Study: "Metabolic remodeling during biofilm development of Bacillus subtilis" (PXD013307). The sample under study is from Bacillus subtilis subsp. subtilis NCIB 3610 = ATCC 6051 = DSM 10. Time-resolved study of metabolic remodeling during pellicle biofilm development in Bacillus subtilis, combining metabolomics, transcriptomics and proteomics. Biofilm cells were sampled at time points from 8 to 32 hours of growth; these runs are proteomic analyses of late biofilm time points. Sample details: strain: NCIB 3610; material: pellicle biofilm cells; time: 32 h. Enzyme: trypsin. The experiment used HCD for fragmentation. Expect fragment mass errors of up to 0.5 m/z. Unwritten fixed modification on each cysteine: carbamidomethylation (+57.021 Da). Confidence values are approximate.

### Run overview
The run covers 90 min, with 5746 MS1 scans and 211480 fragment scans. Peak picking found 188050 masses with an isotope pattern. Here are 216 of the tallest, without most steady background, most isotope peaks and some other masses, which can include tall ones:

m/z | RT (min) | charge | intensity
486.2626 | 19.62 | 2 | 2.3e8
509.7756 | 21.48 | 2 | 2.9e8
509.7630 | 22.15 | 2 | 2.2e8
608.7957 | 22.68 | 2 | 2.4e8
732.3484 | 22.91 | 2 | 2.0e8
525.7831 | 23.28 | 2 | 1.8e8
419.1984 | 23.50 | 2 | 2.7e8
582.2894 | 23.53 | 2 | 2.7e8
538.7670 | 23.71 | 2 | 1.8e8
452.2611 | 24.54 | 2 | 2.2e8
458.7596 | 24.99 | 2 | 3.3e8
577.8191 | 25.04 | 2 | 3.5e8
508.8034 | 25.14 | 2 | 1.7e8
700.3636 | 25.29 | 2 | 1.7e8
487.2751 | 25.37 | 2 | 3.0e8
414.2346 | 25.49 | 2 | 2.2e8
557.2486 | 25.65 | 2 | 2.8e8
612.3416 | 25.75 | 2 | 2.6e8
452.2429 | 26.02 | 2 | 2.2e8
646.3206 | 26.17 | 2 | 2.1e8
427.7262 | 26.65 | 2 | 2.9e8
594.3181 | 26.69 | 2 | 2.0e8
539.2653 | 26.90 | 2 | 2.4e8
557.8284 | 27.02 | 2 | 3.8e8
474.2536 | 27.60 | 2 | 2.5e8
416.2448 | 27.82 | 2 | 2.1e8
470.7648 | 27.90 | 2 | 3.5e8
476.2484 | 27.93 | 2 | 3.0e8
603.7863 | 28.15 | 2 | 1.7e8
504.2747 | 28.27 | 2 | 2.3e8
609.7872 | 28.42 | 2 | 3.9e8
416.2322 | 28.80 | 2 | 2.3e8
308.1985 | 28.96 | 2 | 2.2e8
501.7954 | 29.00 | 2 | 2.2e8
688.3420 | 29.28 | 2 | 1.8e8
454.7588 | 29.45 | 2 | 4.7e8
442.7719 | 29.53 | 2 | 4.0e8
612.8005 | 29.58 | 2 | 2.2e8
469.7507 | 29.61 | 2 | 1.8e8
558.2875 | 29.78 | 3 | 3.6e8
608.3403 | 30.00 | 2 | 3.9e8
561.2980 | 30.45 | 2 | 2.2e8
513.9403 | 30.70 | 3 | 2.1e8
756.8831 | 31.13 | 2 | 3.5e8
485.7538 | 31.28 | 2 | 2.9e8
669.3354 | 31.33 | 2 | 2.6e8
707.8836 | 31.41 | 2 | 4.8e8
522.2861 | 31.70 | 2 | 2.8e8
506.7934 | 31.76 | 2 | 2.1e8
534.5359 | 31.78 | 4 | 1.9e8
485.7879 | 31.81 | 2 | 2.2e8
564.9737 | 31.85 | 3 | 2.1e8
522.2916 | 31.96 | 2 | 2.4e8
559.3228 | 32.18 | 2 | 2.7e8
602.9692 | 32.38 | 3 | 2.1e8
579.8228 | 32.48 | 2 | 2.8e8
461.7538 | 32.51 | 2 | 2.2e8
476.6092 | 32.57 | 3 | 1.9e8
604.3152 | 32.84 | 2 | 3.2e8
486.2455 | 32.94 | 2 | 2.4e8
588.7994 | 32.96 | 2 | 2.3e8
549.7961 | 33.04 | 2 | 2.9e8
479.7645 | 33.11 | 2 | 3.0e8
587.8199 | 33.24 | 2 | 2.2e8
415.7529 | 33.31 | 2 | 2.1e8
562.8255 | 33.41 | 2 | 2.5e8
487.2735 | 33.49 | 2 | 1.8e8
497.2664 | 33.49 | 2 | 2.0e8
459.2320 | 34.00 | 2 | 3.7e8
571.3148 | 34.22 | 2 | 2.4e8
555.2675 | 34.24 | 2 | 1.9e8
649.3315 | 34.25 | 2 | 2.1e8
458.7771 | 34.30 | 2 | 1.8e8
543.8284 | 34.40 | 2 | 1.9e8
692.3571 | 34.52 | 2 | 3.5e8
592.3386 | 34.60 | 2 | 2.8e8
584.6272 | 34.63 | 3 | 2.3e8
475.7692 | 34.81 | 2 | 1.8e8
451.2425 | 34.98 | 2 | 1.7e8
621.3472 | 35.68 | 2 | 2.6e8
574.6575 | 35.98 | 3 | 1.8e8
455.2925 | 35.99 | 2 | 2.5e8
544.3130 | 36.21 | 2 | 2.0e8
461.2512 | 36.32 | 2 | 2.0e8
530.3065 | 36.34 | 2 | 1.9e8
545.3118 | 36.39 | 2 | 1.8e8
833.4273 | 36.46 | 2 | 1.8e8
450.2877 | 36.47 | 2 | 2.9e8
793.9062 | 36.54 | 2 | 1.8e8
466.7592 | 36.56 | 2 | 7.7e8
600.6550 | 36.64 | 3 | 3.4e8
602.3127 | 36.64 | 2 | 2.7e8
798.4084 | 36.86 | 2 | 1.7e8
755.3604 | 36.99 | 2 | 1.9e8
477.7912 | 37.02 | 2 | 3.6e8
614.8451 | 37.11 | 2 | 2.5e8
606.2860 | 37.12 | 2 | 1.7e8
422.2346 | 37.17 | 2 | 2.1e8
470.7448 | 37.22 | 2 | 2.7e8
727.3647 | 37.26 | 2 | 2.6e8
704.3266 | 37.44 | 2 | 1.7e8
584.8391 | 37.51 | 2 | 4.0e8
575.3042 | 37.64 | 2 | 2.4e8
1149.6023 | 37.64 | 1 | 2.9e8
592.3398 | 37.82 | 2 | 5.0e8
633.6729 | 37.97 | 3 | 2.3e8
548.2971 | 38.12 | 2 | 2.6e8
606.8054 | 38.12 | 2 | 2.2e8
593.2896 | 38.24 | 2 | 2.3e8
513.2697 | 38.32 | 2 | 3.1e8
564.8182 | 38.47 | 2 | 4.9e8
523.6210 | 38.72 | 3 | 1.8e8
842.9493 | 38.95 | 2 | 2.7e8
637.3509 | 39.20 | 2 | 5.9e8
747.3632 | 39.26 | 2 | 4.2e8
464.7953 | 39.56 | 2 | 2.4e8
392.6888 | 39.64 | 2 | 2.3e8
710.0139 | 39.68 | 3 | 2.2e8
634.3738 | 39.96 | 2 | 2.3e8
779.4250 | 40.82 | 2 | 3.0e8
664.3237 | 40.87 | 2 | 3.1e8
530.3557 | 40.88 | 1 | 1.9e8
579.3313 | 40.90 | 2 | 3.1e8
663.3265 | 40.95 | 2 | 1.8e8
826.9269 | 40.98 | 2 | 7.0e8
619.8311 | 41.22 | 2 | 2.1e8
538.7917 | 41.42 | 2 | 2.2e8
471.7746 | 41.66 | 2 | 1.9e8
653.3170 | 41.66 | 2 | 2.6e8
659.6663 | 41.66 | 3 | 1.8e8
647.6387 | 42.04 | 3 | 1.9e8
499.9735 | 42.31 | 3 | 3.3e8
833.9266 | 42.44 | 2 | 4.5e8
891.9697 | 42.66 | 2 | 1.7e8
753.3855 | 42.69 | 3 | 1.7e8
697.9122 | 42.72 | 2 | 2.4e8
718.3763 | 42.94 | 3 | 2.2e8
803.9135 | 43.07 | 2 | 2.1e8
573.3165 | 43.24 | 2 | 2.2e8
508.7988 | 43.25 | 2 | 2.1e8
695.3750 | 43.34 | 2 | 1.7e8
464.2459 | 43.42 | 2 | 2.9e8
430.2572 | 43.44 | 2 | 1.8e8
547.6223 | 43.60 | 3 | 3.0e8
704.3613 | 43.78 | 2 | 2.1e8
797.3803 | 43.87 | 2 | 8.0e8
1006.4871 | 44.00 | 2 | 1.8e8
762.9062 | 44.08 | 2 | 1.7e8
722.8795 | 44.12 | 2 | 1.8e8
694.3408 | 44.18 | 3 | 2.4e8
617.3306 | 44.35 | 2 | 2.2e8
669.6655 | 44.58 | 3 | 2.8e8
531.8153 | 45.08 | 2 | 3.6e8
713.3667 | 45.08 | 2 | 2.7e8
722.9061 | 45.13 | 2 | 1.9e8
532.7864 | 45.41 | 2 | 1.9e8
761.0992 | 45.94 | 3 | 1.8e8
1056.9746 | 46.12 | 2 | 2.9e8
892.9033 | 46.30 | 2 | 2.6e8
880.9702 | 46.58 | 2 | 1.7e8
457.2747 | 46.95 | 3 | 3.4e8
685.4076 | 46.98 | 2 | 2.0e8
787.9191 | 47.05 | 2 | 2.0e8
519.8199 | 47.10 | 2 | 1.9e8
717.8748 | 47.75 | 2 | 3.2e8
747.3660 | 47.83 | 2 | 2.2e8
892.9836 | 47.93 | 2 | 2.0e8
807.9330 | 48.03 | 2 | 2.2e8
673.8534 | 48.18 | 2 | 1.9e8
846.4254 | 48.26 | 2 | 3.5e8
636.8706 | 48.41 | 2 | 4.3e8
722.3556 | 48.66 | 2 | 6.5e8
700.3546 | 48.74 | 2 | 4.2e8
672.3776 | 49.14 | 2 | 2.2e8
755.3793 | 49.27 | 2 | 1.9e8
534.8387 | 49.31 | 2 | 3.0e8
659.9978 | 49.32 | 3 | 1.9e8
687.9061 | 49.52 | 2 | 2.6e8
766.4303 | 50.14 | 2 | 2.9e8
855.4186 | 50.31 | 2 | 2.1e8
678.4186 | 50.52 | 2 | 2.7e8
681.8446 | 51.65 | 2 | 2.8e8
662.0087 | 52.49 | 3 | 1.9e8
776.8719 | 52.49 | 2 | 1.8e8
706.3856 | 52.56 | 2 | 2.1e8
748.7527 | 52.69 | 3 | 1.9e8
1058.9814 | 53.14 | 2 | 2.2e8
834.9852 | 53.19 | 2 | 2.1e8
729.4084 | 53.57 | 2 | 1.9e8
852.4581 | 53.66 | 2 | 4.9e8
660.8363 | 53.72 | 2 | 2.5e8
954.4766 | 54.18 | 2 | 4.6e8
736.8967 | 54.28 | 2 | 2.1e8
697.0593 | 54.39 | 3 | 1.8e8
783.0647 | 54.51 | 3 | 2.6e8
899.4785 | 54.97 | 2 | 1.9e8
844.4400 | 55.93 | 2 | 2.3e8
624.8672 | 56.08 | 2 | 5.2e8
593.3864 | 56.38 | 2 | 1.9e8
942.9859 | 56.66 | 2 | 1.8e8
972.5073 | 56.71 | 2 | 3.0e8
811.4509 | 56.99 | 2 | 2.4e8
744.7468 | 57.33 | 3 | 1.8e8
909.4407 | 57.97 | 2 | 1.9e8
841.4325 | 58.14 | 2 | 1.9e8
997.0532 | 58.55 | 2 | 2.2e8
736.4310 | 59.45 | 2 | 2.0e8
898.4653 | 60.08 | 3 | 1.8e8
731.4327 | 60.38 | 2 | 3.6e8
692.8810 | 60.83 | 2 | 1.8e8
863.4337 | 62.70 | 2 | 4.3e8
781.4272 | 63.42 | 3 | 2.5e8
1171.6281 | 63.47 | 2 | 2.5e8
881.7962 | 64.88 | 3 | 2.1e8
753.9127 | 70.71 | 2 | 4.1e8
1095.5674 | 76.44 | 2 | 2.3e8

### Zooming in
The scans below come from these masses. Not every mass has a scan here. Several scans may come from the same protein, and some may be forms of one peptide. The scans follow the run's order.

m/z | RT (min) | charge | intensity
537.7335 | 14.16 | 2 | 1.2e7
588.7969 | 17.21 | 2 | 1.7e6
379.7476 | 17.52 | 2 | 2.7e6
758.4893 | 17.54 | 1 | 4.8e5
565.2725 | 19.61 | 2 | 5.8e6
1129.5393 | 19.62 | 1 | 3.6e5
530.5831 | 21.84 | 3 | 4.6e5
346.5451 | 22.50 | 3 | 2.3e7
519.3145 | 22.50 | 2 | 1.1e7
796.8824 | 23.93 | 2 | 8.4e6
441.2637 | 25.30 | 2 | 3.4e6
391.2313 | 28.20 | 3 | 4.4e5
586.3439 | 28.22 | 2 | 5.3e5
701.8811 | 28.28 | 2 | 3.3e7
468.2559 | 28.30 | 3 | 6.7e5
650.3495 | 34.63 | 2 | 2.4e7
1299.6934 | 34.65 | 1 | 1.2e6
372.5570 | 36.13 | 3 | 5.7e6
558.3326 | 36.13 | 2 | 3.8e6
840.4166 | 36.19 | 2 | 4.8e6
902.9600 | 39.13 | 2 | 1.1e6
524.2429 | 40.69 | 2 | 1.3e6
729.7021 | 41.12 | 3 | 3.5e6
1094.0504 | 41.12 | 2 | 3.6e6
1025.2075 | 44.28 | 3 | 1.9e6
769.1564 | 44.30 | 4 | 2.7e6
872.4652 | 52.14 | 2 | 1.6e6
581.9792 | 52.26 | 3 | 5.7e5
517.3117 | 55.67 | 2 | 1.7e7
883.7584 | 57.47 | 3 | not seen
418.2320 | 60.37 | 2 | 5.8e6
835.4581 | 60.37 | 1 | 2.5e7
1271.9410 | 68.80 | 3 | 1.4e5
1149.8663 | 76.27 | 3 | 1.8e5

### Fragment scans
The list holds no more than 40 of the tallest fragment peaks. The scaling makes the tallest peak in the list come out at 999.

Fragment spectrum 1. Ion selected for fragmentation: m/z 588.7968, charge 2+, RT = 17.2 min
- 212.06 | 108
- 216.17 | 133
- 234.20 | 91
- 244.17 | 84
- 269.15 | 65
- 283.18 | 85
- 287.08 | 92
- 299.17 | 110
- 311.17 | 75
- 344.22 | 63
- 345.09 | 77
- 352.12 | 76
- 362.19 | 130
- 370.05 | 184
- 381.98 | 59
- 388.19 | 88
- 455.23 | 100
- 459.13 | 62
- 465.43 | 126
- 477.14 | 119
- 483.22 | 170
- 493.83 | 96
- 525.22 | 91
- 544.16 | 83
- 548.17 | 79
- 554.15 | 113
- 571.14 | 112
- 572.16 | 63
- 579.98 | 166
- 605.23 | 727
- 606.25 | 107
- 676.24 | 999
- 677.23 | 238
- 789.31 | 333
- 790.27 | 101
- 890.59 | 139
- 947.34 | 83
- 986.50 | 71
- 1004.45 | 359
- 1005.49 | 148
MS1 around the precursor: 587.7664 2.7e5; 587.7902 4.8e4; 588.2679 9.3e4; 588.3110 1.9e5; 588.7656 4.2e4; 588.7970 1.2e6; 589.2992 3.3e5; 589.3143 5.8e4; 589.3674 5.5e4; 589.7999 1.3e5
Peak annotations: 212.06 is b3-H2O | 216.17 is y2-H2O | 234.20 is y2 | 269.15 is b4-H2O | 287.08 is b4 | 344.22 is y3-H2O | 345.09 is y3-NH3 | 362.19 is y3 | 370.05 is b5-H2O | 388.19 is b5 | 459.13 is y4-H2O | 477.14 is y4 | 483.22 is b6-H2O | 493.83 is y11-H2O++ | 548.17 is y5 | 579.98 is parent-H2O++ | 605.23 is y6 | 606.25 is y6 isotope | 676.24 is y7 | 677.23 is y7 isotope | 789.31 is y8 | 790.27 is y8 isotope | 947.34 is y10 | 986.50 is y11-H2O | 1004.45 is y11 | 1005.49 is y11 isotope
Peptide call: ATGGTIAGADQSK
Match confidence: 0.99
Lower-ranked matches: none close
From: L-asparaginase 2 (ansZ, O34482)

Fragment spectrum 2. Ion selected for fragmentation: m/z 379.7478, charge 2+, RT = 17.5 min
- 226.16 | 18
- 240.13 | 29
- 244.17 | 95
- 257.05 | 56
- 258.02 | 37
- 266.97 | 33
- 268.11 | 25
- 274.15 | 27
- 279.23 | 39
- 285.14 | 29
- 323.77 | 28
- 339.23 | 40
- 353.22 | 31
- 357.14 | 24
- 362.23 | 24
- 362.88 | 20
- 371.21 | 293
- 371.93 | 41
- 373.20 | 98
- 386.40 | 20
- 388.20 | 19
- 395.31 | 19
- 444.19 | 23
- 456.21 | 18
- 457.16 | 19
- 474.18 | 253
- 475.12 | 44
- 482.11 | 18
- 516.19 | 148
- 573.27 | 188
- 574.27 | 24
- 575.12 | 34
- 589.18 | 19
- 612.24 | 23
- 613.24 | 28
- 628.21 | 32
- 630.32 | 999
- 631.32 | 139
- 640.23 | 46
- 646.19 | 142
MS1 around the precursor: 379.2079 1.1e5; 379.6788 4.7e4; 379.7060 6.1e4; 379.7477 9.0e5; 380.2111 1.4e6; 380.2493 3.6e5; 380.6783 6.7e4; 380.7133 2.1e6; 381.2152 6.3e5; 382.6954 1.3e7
Peak annotations: 274.15 is y2 | 285.14 is b3 | 373.20 is y3 | 456.21 is y4-H2O | 474.18 is y4 | 475.12 is y4 isotope | 573.27 is y5 | 574.27 is y5 isotope | 612.24 is y6-H2O | 630.32 is y6 | 631.32 is y6 isotope
Peptide call: KGVTVVR
Match confidence: 0.99
Lower-ranked matches: none close
From: L-asparaginase 2 (ansZ, O34482)

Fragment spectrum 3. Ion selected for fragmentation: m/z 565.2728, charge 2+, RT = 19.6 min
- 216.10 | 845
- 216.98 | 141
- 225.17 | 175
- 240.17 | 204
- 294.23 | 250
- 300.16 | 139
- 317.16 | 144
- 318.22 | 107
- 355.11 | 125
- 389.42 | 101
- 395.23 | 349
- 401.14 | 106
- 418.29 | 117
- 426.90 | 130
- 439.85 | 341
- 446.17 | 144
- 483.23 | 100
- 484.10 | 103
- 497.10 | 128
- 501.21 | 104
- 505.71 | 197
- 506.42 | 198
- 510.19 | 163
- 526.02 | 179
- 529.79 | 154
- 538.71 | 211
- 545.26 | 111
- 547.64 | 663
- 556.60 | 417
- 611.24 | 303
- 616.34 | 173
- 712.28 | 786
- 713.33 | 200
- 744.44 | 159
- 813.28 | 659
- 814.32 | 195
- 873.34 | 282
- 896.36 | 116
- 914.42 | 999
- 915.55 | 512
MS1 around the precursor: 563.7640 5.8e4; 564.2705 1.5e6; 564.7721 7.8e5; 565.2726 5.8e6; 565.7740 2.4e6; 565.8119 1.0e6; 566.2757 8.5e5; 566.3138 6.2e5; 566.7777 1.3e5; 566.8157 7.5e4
Peak annotations: 216.10 is b2 | 294.23 is y2 | 300.16 is b3-NH3 | 317.16 is b3 | 395.23 is y3 | 401.14 is b4-NH3 | 418.29 is b4 | 501.21 is b5-H2O | 510.19 is y4 | 556.60 is parent-H2O++ | 611.24 is y5 | 712.28 is y6 | 713.33 is y6 isotope | 813.28 is y7 | 814.32 is y7 isotope | 896.36 is y8-H2O | 914.42 is y8 | 915.55 is y8 isotope
Peptide call: TNTTTTDTFK
Match confidence: 0.99
Lower-ranked matches: none close
From: L-asparaginase 2 (ansZ, O34482)

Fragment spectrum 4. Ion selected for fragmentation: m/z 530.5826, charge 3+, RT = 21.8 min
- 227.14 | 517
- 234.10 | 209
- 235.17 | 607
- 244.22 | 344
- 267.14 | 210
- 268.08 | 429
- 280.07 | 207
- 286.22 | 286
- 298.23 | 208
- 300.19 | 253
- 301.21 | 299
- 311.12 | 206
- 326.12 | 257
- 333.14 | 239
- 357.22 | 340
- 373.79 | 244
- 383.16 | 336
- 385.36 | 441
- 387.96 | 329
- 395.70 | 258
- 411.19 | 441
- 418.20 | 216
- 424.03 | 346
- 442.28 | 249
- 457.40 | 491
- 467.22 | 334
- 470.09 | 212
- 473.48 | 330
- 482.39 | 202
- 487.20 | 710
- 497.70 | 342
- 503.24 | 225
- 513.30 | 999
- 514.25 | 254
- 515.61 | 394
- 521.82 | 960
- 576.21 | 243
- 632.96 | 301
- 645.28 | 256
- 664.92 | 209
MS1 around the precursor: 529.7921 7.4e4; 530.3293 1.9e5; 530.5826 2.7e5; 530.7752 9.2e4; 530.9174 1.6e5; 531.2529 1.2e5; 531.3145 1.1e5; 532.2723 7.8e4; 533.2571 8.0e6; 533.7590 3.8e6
Peak annotations: no ion series assigned
Peptide call: no confident match

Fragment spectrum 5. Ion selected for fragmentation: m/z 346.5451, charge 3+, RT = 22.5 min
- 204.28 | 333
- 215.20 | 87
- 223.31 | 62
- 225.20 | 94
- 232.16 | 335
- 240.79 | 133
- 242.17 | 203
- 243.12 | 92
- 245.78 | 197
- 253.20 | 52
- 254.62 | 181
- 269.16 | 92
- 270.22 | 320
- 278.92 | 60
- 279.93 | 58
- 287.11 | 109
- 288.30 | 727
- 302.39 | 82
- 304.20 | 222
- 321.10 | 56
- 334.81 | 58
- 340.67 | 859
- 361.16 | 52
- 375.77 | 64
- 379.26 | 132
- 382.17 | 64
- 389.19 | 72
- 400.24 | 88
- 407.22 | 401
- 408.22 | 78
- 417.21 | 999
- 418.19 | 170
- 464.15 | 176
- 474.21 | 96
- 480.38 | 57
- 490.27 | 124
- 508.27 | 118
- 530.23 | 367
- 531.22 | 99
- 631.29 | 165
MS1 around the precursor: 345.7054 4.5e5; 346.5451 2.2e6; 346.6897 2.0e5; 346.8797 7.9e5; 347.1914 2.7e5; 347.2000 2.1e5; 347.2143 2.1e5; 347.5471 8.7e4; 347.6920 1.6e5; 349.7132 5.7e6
Peak annotations: 204.28 is b3++ | 242.17 is a2 | 245.78 is b4-H2O++ or b6+++ | 253.20 is b2-NH3 | 254.62 is b4++ | 270.22 is b2 | 287.11 is y2-NH3 | 302.39 is b5-H2O++ | 304.20 is y2 | 340.67 is parent-H2O+++ | 375.77 is y6-H2O++ | 379.26 is a3 | 389.19 is b3-H2O | 400.24 is y3-NH3 | 407.22 is b3 | 408.22 is b3 isotope | 417.21 is y3 | 418.19 is y3 isotope | 490.27 is b4-H2O | 508.27 is b4 | 530.23 is y4 | 531.22 is y4 isotope | 631.29 is y5
Peptide call: RLHTILER
Match confidence: 0.99
Lower-ranked matches: none close
From: ATP-dependent protease ATPase subunit ClpY (clpY, P39778)

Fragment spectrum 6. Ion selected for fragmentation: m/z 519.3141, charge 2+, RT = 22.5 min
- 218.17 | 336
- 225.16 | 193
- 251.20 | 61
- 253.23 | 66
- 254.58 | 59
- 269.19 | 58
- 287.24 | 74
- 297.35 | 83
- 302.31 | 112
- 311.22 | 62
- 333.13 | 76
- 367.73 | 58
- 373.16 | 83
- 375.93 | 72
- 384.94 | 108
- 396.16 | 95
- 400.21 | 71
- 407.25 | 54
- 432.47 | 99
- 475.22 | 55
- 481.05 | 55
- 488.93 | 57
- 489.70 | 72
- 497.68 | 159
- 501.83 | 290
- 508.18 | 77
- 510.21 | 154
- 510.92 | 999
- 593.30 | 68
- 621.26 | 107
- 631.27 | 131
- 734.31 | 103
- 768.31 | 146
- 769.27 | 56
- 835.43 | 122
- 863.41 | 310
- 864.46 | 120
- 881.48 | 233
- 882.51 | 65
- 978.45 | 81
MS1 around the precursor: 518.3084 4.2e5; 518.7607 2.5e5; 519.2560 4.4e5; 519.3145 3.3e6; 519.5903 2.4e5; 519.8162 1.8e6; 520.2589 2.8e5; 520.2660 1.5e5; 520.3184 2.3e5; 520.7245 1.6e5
The same neutral mass as scan 5, in a different charge state and at about the same time. Recurring here: scan 5's b3, b4, b4++ and y5.
Peak annotations: 254.58 is b4++ | 311.22 is b5++ | 367.73 is b6++ | 384.94 is y6++ | 400.21 is y3-NH3 | 407.25 is b3 | 508.18 is b4 | 510.21 is parent-H2O++ | 593.30 is a5 | 621.26 is b5 | 631.27 is y5 | 734.31 is b6 | 768.31 is y6 | 769.27 is y6 isotope | 835.43 is a7 | 863.41 is b7 | 864.46 is b7 isotope | 881.48 is y7 | 882.51 is y7 isotope
Peptide call: RLHTILER
Match confidence: 0.99
Lower-ranked matches: none close
From: ATP-dependent protease ATPase subunit ClpY (clpY, P39778)

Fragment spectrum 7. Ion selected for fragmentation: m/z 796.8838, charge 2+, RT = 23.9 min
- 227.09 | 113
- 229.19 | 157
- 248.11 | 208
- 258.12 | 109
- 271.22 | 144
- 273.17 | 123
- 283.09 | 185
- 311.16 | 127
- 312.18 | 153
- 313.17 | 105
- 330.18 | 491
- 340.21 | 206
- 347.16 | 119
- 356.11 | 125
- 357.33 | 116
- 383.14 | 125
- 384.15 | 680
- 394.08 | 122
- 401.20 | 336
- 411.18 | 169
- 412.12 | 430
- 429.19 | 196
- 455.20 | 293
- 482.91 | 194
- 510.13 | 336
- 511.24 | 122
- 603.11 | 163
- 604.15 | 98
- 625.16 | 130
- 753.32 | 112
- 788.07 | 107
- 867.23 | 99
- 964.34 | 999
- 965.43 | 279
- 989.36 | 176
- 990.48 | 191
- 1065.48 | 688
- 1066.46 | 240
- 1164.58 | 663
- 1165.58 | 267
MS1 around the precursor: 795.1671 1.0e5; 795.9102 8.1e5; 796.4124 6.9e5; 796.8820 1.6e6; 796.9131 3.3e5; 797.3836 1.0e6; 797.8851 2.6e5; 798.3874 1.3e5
Peak annotations: 258.12 is y2-H2O | 273.17 is b3 | 312.18 is b4-H2O | 330.18 is b4 | 347.16 is y3 | 401.20 is a5 | 411.18 is b5-H2O | 412.12 is b5-NH3 | 429.19 is b5 | 482.91 is y8++ | 510.13 is y4 | 625.16 is y5 | 753.32 is y6 | 788.07 is parent-H2O++ | 867.23 is y7 | 964.34 is y8 | 965.43 is y8 isotope | 1065.48 is y9 | 1164.58 is y10 | 1165.58 is y10 isotope
Peptide call: TGNGVVTPNQDYAEK
Match confidence: 0.99
Lower-ranked matches: none close
From: L-asparaginase 2 (ansZ, O34482)

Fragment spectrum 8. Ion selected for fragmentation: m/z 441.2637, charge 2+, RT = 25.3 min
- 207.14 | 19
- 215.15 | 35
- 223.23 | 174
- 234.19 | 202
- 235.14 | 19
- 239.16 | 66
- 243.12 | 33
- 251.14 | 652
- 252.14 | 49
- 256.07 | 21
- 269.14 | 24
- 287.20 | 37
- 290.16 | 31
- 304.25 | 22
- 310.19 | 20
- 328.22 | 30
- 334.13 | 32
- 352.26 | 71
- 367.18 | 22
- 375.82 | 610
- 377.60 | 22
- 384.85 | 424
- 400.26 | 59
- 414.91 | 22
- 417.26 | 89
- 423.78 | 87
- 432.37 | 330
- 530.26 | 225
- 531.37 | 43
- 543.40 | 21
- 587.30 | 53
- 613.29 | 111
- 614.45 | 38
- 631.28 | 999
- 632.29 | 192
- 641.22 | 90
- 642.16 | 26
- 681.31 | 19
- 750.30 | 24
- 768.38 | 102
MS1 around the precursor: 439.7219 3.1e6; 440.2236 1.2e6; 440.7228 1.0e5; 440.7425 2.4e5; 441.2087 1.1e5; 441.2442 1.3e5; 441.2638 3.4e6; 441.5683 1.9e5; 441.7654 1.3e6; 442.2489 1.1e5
Compared with scan 5, this peptide measures about 156.10 Da lighter. The peaks in common include that scan's y2, y3, y4 and y5. Moved by the same mass: that scan's b3 to 251.14 (b2 here), b4 to 352.26 (b3 here).
Peak annotations: 223.23 is a2 | 251.14 is b2 | 287.20 is y2-NH3 | 304.25 is y2 | 334.13 is b3-H2O | 352.26 is b3 | 375.82 is y6-H2O++ | 384.85 is y6++ | 400.26 is y3-NH3 | 417.26 is y3 | 432.37 is parent-H2O++ | 530.26 is y4 | 531.37 is y4 isotope | 613.29 is y5-H2O | 614.45 is y5-H2O isotope | 631.28 is y5 | 632.29 is y5 isotope | 768.38 is y6
Peptide call: LHTILER
Match confidence: 0.99
Lower-ranked matches: none close
From: ATP-dependent protease ATPase subunit ClpY (clpY, P39778)

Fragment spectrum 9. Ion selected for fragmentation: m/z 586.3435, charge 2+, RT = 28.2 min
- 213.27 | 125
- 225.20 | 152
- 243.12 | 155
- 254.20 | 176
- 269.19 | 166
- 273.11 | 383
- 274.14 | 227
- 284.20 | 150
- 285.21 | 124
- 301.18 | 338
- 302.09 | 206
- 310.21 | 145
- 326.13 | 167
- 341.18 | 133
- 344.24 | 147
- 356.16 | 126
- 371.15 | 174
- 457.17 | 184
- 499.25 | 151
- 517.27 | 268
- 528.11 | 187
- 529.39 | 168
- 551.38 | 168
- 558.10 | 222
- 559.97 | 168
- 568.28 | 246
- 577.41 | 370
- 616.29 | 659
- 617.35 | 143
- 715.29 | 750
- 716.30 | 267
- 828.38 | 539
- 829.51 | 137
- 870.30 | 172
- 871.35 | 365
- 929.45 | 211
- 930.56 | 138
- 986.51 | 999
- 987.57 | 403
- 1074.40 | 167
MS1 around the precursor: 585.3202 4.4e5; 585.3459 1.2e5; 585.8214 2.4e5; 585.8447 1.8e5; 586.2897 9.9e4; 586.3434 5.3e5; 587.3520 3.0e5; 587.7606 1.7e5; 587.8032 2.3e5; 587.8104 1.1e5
Peak annotations: 225.20 is b3-H2O | 243.12 is b3 | 326.13 is b4-H2O | 344.24 is b4 | 457.17 is b5 | 499.25 is b10++ or y4-H2O | 517.27 is y4 | 577.41 is parent-H2O++ | 616.29 is y5 | 617.35 is y5 isotope | 715.29 is y6 | 716.30 is y6 isotope | 828.38 is y7 | 829.51 is y7 isotope | 929.45 is y8 | 930.56 is y8 isotope | 986.51 is y9 | 987.57 is y9 isotope
Peptide call: GKGTLVVLNDR
Match confidence: 0.99
Lower-ranked matches: none close
From: L-asparaginase 2 (ansZ, O34482)

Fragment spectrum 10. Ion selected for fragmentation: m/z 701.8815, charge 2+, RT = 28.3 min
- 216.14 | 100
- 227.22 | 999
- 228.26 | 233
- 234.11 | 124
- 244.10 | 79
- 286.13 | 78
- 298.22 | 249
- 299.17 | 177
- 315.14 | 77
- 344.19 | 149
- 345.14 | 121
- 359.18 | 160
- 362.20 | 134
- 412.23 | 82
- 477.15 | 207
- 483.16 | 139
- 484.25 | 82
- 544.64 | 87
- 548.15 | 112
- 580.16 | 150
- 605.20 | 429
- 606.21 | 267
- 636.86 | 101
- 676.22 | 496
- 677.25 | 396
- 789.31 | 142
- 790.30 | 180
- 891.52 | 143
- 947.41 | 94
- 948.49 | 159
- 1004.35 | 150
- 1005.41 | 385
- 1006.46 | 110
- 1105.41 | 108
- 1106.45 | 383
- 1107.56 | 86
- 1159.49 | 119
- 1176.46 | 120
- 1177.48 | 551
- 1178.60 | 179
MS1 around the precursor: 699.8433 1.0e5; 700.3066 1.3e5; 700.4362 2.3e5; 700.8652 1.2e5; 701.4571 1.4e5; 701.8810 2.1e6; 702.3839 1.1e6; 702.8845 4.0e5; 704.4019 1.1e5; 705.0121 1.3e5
Compared with scan 1, the neutral mass is about 226.17 Da heavier. Shared peaks include that scan's y3, y4, y5, y6, y7, y8, y10 and y11.
Peak annotations: 216.14 is y2-H2O | 227.22 is b2 | 234.11 is y2 | 298.22 is b3 | 344.19 is y3-H2O | 362.20 is y3 | 477.15 is y4 | 548.15 is y5 | 605.20 is y6 | 676.22 is y7 | 789.31 is y8 | 947.41 is y10 | 1004.35 is y11 | 1105.41 is y12 | 1159.49 is y13-NH3 | 1176.46 is y13
Peptide call: ILATGGTIAGADQSK
Match confidence: 0.99
Lower-ranked matches: none close
From: L-asparaginase 2 (ansZ, O34482)

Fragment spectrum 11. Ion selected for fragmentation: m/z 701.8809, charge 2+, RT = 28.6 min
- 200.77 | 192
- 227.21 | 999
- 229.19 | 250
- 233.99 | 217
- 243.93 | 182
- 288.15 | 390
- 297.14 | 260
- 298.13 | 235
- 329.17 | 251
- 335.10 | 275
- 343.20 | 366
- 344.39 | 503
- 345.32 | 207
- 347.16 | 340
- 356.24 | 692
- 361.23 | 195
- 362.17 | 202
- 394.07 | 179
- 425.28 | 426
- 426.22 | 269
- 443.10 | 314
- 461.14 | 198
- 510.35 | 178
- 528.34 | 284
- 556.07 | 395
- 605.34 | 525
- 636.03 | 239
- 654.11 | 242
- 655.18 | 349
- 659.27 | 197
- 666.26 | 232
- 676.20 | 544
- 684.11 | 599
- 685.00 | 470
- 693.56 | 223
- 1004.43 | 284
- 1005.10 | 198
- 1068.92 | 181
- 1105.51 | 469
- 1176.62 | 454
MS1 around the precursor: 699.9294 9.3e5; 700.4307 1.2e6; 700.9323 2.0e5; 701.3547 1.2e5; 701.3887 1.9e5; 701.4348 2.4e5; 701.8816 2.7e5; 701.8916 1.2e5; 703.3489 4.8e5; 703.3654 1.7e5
The same precursor as scan 10 and at about the same time. Shared peaks include that scan's b2, y3, y6, y7, y11, y12 and y13.
Peak annotations: 227.21 is b2 | 362.17 is y3 | 605.34 is y6 | 659.27 is y7-NH3 | 676.20 is y7 | 1004.43 is y11 | 1105.51 is y12 | 1176.62 is y13
Peptide call: ILATGGTIAGADQSK
Match confidence: 0.99
Lower-ranked matches: none close
From: L-asparaginase 2 (ansZ, O34482)

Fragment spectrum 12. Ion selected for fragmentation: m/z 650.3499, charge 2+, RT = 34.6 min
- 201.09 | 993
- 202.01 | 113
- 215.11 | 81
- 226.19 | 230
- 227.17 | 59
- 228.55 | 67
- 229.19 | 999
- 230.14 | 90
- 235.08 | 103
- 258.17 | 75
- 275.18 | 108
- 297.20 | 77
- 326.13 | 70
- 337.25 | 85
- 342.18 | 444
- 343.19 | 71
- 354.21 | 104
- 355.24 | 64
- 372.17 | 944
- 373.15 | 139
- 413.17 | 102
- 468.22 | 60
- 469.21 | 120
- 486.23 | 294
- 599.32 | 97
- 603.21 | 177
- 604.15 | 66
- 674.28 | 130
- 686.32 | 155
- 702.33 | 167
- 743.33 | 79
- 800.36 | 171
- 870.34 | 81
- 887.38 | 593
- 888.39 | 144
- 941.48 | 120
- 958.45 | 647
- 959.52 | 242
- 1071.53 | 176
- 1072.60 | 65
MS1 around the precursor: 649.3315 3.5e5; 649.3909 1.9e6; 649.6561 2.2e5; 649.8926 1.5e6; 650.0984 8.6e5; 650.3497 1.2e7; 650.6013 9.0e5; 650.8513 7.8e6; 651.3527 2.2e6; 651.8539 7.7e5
Peak annotations: 201.09 is a2 | 229.19 is b2 | 258.17 is y2-NH3 | 275.18 is y2 | 342.18 is b3 | 354.21 is y3-H2O | 372.17 is y3 | 373.15 is y3 isotope | 413.17 is b4 | 468.22 is y4-H2O | 469.21 is y4-NH3 | 486.23 is y4 | 599.32 is y5 | 686.32 is y6 | 800.36 is y7 | 870.34 is y8-NH3 | 887.38 is y8 | 888.39 is y8 isotope | 941.48 is y9-NH3 | 958.45 is y9 | 959.52 is y9 isotope | 1071.53 is y10 | 1072.60 is y10 isotope
Peptide call: DLLASNSLNPQK
Match confidence: 0.99
Lower-ranked matches: none close
From: L-asparaginase 2 (ansZ, O34482)

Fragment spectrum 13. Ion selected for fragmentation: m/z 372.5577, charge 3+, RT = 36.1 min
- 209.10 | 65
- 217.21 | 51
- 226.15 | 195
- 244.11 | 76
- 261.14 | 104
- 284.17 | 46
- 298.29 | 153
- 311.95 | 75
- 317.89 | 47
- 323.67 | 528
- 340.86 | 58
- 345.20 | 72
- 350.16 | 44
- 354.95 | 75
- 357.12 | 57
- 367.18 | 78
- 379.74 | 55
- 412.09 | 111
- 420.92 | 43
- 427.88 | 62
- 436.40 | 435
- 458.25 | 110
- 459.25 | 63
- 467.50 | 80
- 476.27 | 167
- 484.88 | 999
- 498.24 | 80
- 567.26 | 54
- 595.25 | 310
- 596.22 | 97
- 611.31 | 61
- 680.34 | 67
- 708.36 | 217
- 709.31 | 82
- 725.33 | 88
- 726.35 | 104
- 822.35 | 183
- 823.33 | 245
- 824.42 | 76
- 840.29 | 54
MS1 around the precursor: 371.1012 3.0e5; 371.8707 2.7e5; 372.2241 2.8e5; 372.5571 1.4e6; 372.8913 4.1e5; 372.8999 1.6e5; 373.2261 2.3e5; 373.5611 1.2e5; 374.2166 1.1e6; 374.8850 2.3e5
Peak annotations: 217.21 is a2 | 261.14 is y2 | 298.29 is b5-H2O++ | 323.67 is y8+++ | 357.12 is y3-NH3 | 379.74 is y6++ | 436.40 is y7++ | 484.88 is y8++
Peptide call: FPIRVELNK
Match confidence: 0.99
Lower-ranked matches: none close
From: ATP-dependent protease ATPase subunit ClpY (clpY, P39778)

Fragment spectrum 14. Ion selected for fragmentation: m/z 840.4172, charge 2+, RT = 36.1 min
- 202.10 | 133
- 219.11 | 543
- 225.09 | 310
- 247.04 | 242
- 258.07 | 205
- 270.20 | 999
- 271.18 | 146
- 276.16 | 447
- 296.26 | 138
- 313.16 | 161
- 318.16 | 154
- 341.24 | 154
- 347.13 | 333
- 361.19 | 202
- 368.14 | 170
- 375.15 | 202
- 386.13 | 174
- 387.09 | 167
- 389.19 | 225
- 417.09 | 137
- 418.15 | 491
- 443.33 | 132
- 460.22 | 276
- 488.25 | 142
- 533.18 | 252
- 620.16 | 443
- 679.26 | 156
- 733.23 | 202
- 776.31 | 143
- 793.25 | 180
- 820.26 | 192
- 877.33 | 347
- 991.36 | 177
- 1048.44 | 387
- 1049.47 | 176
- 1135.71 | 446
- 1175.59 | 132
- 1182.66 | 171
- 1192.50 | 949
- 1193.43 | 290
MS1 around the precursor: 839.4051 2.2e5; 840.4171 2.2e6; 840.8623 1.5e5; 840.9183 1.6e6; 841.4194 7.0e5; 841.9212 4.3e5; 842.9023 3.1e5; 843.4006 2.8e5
Peak annotations: 258.07 is y2-H2O | 270.20 is b3 | 276.16 is y2 | 347.13 is y3 | 389.19 is a4 | 417.09 is b4 | 418.15 is y4 | 460.22 is a5 | 488.25 is b5 | 533.18 is y5 | 620.16 is y6 | 733.23 is y7 | 820.26 is y8 | 877.33 is y9 | 991.36 is y10 | 1048.44 is y11 | 1049.47 is y11 isotope | 1192.50 is y13 | 1193.43 is y13 isotope
Peptide call: GIVFAGSGNGSLSDAAEK
Match confidence: 0.99
Lower-ranked matches: none close
From: L-asparaginase 2 (ansZ, O34482)

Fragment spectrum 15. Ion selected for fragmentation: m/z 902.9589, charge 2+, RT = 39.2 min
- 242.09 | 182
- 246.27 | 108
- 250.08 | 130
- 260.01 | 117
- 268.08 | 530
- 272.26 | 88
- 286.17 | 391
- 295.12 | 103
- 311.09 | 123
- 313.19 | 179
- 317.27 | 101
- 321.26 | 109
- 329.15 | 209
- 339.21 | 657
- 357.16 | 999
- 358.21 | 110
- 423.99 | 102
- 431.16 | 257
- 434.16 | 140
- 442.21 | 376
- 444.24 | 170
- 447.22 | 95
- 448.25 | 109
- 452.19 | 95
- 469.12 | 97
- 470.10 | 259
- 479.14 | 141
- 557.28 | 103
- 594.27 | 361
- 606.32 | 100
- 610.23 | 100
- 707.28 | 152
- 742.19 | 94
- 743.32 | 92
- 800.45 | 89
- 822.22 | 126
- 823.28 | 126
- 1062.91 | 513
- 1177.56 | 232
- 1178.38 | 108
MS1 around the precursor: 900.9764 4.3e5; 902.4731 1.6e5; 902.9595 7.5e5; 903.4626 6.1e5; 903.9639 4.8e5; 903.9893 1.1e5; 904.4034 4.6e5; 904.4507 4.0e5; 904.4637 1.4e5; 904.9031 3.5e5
Peak annotations: 246.27 is y2 | 268.08 is b3-H2O | 286.17 is b3 | 317.27 is y3 | 329.15 is a4 | 339.21 is b4-H2O | 357.16 is b4 | 358.21 is b4 isotope | 431.16 is y4 | 442.21 is a5 | 452.19 is b5-H2O | 470.10 is b5 | 557.28 is b6 | 594.27 is y5 | 610.23 is b7-H2O | 707.28 is y6 | 800.45 is b9 | 1062.91 is y10 | 1177.56 is y11 | 1178.38 is y11 isotope
Peptide call: PSTAISADGPSNLYNAVK
Match confidence: 0.99
Lower-ranked matches: none close
From: L-asparaginase 2 (ansZ, O34482)

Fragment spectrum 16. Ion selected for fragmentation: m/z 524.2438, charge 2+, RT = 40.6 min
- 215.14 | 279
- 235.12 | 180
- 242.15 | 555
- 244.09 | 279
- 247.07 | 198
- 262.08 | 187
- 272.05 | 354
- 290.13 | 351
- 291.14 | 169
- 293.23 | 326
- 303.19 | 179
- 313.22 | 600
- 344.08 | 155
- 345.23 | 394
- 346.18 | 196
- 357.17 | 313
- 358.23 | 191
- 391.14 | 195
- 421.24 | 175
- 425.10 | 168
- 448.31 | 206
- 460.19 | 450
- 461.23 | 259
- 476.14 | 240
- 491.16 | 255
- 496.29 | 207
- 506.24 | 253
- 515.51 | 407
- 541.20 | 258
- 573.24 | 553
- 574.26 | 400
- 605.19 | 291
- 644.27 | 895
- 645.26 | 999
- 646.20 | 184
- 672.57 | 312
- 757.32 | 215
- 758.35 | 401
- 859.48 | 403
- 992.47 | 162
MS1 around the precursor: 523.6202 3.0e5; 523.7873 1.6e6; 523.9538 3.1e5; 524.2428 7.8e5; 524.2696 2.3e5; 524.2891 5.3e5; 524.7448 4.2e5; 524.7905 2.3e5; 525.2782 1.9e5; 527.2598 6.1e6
Peak annotations: 242.15 is b2 | 313.22 is b3 | 425.10 is y3 | 476.14 is b4 | 515.51 is parent-H2O++ | 605.19 is b5-H2O
Peptide call: IQAYFNEY
Match confidence: 0.45
Lower-ranked matches: none close
From: L-asparaginase 2 (ansZ, O34482), if the peptide is right

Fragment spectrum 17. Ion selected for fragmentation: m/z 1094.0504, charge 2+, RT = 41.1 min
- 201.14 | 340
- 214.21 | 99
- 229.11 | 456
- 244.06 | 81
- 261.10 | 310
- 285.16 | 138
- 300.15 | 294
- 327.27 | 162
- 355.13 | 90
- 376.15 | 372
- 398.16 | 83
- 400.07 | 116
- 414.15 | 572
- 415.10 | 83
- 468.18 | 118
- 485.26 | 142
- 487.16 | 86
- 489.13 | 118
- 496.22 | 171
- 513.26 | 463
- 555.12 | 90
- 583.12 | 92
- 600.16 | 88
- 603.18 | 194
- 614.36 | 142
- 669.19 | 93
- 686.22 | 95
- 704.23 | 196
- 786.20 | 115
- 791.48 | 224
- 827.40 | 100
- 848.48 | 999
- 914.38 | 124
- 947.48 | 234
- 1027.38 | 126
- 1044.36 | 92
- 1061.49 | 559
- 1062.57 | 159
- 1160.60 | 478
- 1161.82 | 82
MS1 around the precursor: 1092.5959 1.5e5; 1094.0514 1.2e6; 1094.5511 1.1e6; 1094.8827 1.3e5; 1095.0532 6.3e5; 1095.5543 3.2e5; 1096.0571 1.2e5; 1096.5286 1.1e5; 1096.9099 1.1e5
Peak annotations: 201.14 is a2 | 229.11 is b2 | 244.06 is y2-NH3 | 261.10 is y2 | 300.15 is b3 | 376.15 is y3 | 414.15 is b4 | 415.10 is b4 isotope | 485.26 is a5 | 489.13 is y4 | 496.22 is b5-NH3 | 513.26 is b5 | 583.12 is b6-NH3 | 600.16 is b6 | 603.18 is y5 | 686.22 is y6-H2O | 704.23 is y6 | 786.20 is b8 | 791.48 is y7 | 848.48 is y8 | 914.38 is b9 | 947.48 is y9 | 1027.38 is b10 | 1061.49 is y10 | 1062.57 is y10 isotope | 1160.60 is y11
Peptide call: DIANVSGEQIVNVGSTNIDNK
Match confidence: 0.99
Lower-ranked matches: none close
From: L-asparaginase 2 (ansZ, O34482)

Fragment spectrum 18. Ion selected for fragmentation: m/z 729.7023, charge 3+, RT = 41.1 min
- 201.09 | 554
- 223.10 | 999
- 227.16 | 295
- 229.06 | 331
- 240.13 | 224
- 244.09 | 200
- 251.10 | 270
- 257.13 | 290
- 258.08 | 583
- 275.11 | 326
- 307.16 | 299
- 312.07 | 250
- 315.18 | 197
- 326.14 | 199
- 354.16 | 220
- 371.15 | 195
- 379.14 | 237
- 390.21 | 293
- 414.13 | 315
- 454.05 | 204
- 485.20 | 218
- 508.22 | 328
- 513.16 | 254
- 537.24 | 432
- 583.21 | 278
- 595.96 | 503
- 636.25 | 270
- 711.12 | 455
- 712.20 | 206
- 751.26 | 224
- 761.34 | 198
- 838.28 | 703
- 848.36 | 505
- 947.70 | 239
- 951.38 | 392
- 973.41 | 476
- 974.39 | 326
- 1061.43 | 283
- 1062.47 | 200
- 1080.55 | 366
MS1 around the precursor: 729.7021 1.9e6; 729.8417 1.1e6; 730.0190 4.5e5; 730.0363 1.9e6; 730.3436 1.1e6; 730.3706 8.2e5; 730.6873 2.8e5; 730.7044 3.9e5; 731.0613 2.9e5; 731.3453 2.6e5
The same neutral mass as scan 17, in a different charge state and at about the same time. Shared peaks include scan 17's b2, b4, b5, y8 and y10.
Peak annotations: 201.09 is a2 | 229.06 is b2 | 244.09 is y2-NH3 | 257.13 is b5++ | 414.13 is b4 | 485.20 is a5 | 513.16 is b5 | 583.21 is b6-NH3 | 838.28 is y16++ | 848.36 is y8 | 1061.43 is y10 | 1062.47 is y10 isotope
Peptide call: DIANVSGEQIVNVGSTNIDNK
Match confidence: 0.90
Lower-ranked matches: none close
From: L-asparaginase 2 (ansZ, O34482)

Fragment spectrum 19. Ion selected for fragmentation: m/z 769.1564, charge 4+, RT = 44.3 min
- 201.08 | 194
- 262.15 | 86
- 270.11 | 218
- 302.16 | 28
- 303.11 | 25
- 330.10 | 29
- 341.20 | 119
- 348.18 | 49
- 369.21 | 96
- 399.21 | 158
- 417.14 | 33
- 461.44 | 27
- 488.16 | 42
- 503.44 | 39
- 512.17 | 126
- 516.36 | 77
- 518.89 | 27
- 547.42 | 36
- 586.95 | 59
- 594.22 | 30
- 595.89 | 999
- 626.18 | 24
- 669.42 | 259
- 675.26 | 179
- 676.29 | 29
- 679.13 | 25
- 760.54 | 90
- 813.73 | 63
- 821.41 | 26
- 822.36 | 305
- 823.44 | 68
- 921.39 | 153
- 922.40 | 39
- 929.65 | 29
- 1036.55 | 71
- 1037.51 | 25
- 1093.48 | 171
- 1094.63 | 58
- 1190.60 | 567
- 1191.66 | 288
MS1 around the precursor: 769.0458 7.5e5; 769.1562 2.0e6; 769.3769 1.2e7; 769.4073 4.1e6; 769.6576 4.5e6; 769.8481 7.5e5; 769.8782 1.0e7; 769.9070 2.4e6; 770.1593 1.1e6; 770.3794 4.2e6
Peak annotations: 503.44 is y9++ | 594.22 is y5 | 626.18 is b6 | 760.54 is y15++ | 813.73 is b16++
Peptide call: SDKPVVIVGSMRPSTAISADGPSNLYNAVK
Match confidence: 0.60
Lower-ranked matches: none close
From: L-asparaginase 2 (ansZ, O34482), if the peptide is right

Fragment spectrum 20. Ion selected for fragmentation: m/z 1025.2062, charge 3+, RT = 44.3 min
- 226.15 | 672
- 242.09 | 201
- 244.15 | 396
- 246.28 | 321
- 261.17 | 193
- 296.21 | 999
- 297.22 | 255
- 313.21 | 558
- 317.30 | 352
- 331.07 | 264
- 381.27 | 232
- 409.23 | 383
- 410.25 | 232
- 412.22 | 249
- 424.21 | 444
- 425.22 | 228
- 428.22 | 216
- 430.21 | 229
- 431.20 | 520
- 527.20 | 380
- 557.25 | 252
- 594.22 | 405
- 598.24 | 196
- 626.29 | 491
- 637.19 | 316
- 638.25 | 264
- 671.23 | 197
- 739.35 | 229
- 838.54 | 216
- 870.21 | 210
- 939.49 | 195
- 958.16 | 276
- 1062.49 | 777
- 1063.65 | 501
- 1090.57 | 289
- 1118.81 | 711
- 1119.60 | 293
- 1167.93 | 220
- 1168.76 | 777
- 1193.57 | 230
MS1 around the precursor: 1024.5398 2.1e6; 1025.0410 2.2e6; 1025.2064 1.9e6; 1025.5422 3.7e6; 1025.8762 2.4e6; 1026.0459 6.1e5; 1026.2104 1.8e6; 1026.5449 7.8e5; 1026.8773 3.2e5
Against scan 15, the neutral mass is about 1268.69 Da heavier. Shared peaks include that scan's y2, y3, y4, y5 and y10.
Peak annotations: 246.28 is y2 | 317.30 is y3 | 331.07 is b3 | 428.22 is b4 | 431.20 is y4 | 527.20 is b5 | 557.25 is b11++ | 594.22 is y5 | 598.24 is a6 | 626.29 is b6 | 739.35 is b7 | 838.54 is b8 | 870.21 is b17++ | 958.16 is y28+++ | 1062.49 is y10 | 1063.65 is y10 isotope | 1118.81 is y22++ | 1167.93 is y23++
Peptide call: SDKPVVIVGSMRPSTAISADGPSNLYNAVK
Match confidence: 0.90
Lower-ranked matches: none close
From: L-asparaginase 2 (ansZ, O34482)

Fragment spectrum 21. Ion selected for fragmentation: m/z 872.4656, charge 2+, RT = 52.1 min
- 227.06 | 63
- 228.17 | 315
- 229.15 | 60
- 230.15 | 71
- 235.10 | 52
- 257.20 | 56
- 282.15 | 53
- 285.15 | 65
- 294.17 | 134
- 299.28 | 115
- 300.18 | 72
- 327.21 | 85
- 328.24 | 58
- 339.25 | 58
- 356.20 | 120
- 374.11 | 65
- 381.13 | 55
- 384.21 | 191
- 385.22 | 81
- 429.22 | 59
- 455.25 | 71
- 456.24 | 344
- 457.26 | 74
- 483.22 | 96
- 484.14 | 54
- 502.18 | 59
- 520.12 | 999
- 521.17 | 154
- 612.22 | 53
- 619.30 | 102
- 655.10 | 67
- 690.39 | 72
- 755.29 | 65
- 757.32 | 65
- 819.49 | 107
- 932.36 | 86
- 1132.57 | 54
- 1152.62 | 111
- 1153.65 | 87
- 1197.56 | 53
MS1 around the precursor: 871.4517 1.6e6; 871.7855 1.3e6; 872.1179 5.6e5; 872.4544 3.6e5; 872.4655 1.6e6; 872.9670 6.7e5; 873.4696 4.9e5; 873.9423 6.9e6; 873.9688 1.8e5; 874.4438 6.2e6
Peak annotations: 228.17 is b3 | 294.17 is y2 | 299.28 is a4 | 327.21 is b4 | 356.20 is a5 | 384.21 is b5 | 455.25 is a6 | 483.22 is b6 | 502.18 is y4-H2O | 520.12 is y4 | 521.17 is y4 isotope | 612.22 is b7 | 619.30 is y5 | 690.39 is y6 | 819.49 is y7 | 932.36 is y8 | 1132.57 is y10
Peptide call: AGVVGVESLIEAVPEM[Oxidation]K
Match confidence: 0.99
Lower-ranked matches: none close
From: L-asparaginase 2 (ansZ, O34482)

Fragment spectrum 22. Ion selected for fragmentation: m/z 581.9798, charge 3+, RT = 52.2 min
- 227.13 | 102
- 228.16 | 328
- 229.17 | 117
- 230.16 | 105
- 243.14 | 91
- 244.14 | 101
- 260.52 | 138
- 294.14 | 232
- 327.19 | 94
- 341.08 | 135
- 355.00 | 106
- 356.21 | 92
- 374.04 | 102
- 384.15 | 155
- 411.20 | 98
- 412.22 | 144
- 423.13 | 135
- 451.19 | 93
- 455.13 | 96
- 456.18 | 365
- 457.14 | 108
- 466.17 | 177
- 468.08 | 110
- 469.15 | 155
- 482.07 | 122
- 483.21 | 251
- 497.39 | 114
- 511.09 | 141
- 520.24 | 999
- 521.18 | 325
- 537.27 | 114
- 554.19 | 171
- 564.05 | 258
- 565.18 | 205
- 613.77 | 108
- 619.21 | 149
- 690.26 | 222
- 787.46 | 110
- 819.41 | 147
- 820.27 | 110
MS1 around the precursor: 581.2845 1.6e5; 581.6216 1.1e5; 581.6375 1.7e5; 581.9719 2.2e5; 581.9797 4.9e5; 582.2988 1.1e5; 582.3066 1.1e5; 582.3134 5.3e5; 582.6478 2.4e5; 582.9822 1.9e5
Same neutral mass as scan 21, in a different charge state and at about the same time. Shared peaks include that scan's b4, b5, b6, y2, y4, y5, y6 and y7.
Peak annotations: 228.16 is b3 | 294.14 is y2 | 327.19 is b4 | 341.08 is b8-H2O++ | 384.15 is b5 | 423.13 is y3 | 483.21 is b6 | 520.24 is y4 | 521.18 is y4 isotope | 619.21 is y5 | 690.26 is y6 | 819.41 is y7
Peptide call: AGVVGVESLIEAVPEM[Oxidation]K
Match confidence: 0.99
Lower-ranked matches: none close
From: L-asparaginase 2 (ansZ, O34482)

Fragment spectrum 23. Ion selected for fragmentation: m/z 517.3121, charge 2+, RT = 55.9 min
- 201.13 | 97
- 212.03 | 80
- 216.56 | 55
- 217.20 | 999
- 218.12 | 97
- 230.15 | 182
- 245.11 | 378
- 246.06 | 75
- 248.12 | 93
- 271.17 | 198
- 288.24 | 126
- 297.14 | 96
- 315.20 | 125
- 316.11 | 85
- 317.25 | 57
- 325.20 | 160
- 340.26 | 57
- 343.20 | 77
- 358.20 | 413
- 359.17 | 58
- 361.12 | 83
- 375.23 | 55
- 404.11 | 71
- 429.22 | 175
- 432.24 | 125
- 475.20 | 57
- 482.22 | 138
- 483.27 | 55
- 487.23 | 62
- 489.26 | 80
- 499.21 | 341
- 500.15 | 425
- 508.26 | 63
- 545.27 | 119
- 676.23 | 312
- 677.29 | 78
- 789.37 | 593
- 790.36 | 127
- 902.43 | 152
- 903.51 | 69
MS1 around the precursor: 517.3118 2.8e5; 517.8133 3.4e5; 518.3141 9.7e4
Peak annotations: 216.56 is y4++ | 217.20 is a2 | 230.15 is y2-H2O | 245.11 is b2 | 248.12 is y2 | 340.26 is b3-H2O | 343.20 is y3-H2O | 358.20 is b3 | 359.17 is b3 isotope | 361.12 is y3 | 432.24 is y4 | 489.26 is b4 | 508.26 is parent-H2O++ | 545.27 is y5 | 676.23 is y6 | 677.29 is y6 isotope | 789.37 is y7 | 790.36 is y7 isotope | 902.43 is y8 | 903.51 is y8 isotope
Peptide call: MLLMLALTK
Match confidence: 0.99
Lower-ranked matches: none close
From: L-asparaginase 2 (ansZ, O34482)

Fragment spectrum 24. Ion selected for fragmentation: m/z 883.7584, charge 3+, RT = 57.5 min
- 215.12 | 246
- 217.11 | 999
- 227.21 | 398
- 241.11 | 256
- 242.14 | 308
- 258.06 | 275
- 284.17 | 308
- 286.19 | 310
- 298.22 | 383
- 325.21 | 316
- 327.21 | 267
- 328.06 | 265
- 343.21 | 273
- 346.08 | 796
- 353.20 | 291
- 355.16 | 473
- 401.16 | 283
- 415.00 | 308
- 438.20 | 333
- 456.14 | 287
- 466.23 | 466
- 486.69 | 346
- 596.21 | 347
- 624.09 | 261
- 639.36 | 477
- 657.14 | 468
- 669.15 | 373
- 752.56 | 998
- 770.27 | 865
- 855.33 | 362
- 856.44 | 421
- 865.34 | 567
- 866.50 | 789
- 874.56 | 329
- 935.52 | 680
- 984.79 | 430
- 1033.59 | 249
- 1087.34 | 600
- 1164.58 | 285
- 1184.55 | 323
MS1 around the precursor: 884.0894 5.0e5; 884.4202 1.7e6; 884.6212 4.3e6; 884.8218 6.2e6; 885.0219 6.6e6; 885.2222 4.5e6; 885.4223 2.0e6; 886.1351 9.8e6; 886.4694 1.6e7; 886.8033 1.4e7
Peak annotations: 217.11 is b2 | 346.08 is b3 | 624.09 is y16+++ | 657.14 is y17+++ | 856.44 is y14++ | 874.56 is y7 | 935.52 is y16++ | 984.79 is y17++ | 1033.59 is b10-H2O | 1087.34 is y19++ | 1184.55 is y9
Peptide call: SEEMGFVGTIADDIYFNNEITRK
Match confidence: 0.90
Lower-ranked matches: none close
From: L-asparaginase 2 (ansZ, O34482)

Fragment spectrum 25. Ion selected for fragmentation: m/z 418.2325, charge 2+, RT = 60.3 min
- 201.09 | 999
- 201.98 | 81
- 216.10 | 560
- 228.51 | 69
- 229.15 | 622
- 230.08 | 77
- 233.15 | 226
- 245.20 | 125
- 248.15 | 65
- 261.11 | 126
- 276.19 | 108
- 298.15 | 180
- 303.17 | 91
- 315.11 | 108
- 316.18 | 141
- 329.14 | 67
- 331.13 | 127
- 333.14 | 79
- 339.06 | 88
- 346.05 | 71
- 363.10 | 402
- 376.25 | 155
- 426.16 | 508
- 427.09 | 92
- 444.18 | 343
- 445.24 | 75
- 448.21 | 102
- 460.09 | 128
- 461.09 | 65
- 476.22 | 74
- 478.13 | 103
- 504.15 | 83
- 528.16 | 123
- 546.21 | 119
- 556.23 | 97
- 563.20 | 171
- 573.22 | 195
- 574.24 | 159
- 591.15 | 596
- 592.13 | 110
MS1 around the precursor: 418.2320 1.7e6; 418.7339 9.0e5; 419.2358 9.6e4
Peak annotations: 201.09 is a2 | 229.15 is b2 | 245.20 is y2 | 298.15 is b3-H2O | 316.18 is b3 | 426.16 is b4-H2O | 427.09 is b4-H2O isotope | 444.18 is b4 | 445.24 is b4 isotope | 573.22 is b5-H2O | 591.15 is b5 | 592.13 is b5 isotope
Peptide call: DLSQFIL
Match confidence: 0.85
Lower-ranked matches: none close
From: ATP-dependent protease ATPase subunit ClpY (clpY, P39778)

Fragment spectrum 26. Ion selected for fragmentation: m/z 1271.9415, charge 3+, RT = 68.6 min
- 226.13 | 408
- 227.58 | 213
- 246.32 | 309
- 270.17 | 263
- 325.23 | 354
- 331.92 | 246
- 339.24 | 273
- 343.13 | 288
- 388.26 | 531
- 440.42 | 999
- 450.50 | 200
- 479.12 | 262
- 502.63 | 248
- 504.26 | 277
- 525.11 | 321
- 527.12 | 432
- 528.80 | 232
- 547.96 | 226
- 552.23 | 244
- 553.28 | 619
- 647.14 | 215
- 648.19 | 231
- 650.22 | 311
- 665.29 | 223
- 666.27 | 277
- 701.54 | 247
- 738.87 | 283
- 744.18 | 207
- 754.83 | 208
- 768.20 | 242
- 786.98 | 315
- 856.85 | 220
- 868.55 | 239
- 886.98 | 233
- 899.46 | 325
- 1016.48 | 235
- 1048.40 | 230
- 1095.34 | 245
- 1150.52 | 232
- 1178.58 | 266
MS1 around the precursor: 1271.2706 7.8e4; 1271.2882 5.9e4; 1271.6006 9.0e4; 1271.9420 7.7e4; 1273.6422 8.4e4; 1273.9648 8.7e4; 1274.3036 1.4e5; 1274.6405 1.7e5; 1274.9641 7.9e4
Peak annotations: 246.32 is y2 | 331.92 is b3 | 388.26 is y4 | 479.12 is b4 | 547.96 is b10++ or b5-H2O | 647.14 is b6-H2O | 650.22 is y6 | 665.29 is b6
Peptide call: DTDFSVSNLDELPQVDIIYGYQNDGSYLFDAAVK with an M+2 precursor
Match confidence: 0.55
Lower-ranked matches: none close
From: L-asparaginase 2 (ansZ, O34482), if the peptide is right

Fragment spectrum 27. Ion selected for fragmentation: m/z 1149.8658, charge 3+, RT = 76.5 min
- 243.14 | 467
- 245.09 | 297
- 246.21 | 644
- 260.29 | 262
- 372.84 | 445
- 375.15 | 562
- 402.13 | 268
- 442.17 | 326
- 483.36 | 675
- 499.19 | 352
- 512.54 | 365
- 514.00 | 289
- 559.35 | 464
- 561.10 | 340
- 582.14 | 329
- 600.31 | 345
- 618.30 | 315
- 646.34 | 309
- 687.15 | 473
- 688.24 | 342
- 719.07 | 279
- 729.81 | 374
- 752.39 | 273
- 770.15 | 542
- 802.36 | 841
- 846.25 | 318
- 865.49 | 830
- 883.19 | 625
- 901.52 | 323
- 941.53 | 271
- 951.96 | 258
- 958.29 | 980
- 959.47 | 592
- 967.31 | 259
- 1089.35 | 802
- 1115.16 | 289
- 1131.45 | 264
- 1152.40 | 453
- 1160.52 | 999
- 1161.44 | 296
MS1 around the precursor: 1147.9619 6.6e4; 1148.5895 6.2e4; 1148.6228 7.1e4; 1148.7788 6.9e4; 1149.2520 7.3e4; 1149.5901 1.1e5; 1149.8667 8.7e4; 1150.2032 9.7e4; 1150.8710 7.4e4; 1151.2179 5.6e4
Peak annotations: 245.09 is b2-H2O | 260.29 is y2 | 483.36 is b4 | 559.35 is y5 | 646.34 is y6 | 941.53 is b8 | 1089.35 is y20++ | 1152.40 is b20++
Peptide call: MMGYDDEVSLEMEDLTMSPEAGIRTSVEALK
Match confidence: 0.90
Lower-ranked matches: YGFDAETCAVLTSIDEQSADIAMGVDQALEAR with an M+1 precursor (0.05)
From: Sugar phosphate isomerase/epimerase (J5227_15985, A0A8I2BA76)

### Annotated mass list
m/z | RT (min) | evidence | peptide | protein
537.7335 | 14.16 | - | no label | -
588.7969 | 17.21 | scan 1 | ATGGTIAGADQSK | ansZ
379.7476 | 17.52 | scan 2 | KGVTVVR | ansZ
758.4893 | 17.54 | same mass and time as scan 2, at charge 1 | KGVTVVR | ansZ
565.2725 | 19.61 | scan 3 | TNTTTTDTFK | ansZ
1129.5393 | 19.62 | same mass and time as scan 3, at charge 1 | TNTTTTDTFK | ansZ
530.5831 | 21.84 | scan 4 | no label | -
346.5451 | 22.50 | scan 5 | RLHTILER | clpY
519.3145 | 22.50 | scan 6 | RLHTILER | clpY
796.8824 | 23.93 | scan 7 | TGNGVVTPNQDYAEK | ansZ
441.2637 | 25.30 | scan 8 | LHTILER | clpY
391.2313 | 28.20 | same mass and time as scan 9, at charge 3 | GKGTLVVLNDR | ansZ
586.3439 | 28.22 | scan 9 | GKGTLVVLNDR | ansZ
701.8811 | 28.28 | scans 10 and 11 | ILATGGTIAGADQSK | ansZ
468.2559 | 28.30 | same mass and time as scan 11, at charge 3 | ILATGGTIAGADQSK | ansZ
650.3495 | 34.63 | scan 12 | DLLASNSLNPQK | ansZ
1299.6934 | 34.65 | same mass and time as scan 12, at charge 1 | DLLASNSLNPQK | ansZ
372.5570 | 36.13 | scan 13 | FPIRVELNK | clpY
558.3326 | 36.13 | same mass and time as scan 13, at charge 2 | FPIRVELNK | clpY
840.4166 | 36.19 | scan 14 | GIVFAGSGNGSLSDAAEK | ansZ
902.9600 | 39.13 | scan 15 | PSTAISADGPSNLYNAVK | ansZ
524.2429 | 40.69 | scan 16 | IQAYFNEY (only a guess) | ansZ, if the peptide is right
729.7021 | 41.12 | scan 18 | DIANVSGEQIVNVGSTNIDNK | ansZ
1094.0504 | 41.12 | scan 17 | DIANVSGEQIVNVGSTNIDNK | ansZ
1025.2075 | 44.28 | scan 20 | SDKPVVIVGSMRPSTAISADGPSNLYNAVK | ansZ
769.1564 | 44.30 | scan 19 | SDKPVVIVGSMRPSTAISADGPSNLYNAVK (uncertain) | ansZ, if the peptide is right
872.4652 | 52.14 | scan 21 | AGVVGVESLIEAVPEM[Oxidation]K | ansZ
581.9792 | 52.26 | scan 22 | AGVVGVESLIEAVPEM[Oxidation]K | ansZ
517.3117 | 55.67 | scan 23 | MLLMLALTK | ansZ
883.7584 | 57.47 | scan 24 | SEEMGFVGTIADDIYFNNEITRK | ansZ
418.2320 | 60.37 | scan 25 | DLSQFIL | clpY
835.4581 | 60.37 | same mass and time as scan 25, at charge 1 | DLSQFIL | clpY
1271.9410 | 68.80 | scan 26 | DTDFSVSNLDELPQVDIIYGYQNDGSYLFDAAVK with an M+2 precursor (uncertain) | ansZ, if the peptide is right
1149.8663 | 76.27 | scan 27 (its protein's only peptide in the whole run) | MMGYDDEVSLEMEDLTMSPEAGIRTSVEALK | Sugar phosphate isomerase/epimerase (A0A8I2BA76) (rests on one peptide)

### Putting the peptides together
- Scans 1, 2, 3, 7, 9, 10, 11, 12, 14, 15, 17, 18, 20, 21, 22, 23 and 24: 14 peptides of L-asparaginase 2 (ansZ, O34482). These scans cover residues 55-69, 77-114, 157-186, 195-205, 215-247, 289-306, 314-320, 324-350 and 353-361 of its 375 residues. Scans 16, 19 and 26 may belong here too.
- Scans 5, 6, 8, 13 and 25: 4 peptides of ATP-dependent protease ATPase subunit ClpY (clpY, P39778). These scans cover residues 350-358, 418-425 and 461-467 of its 467 residues.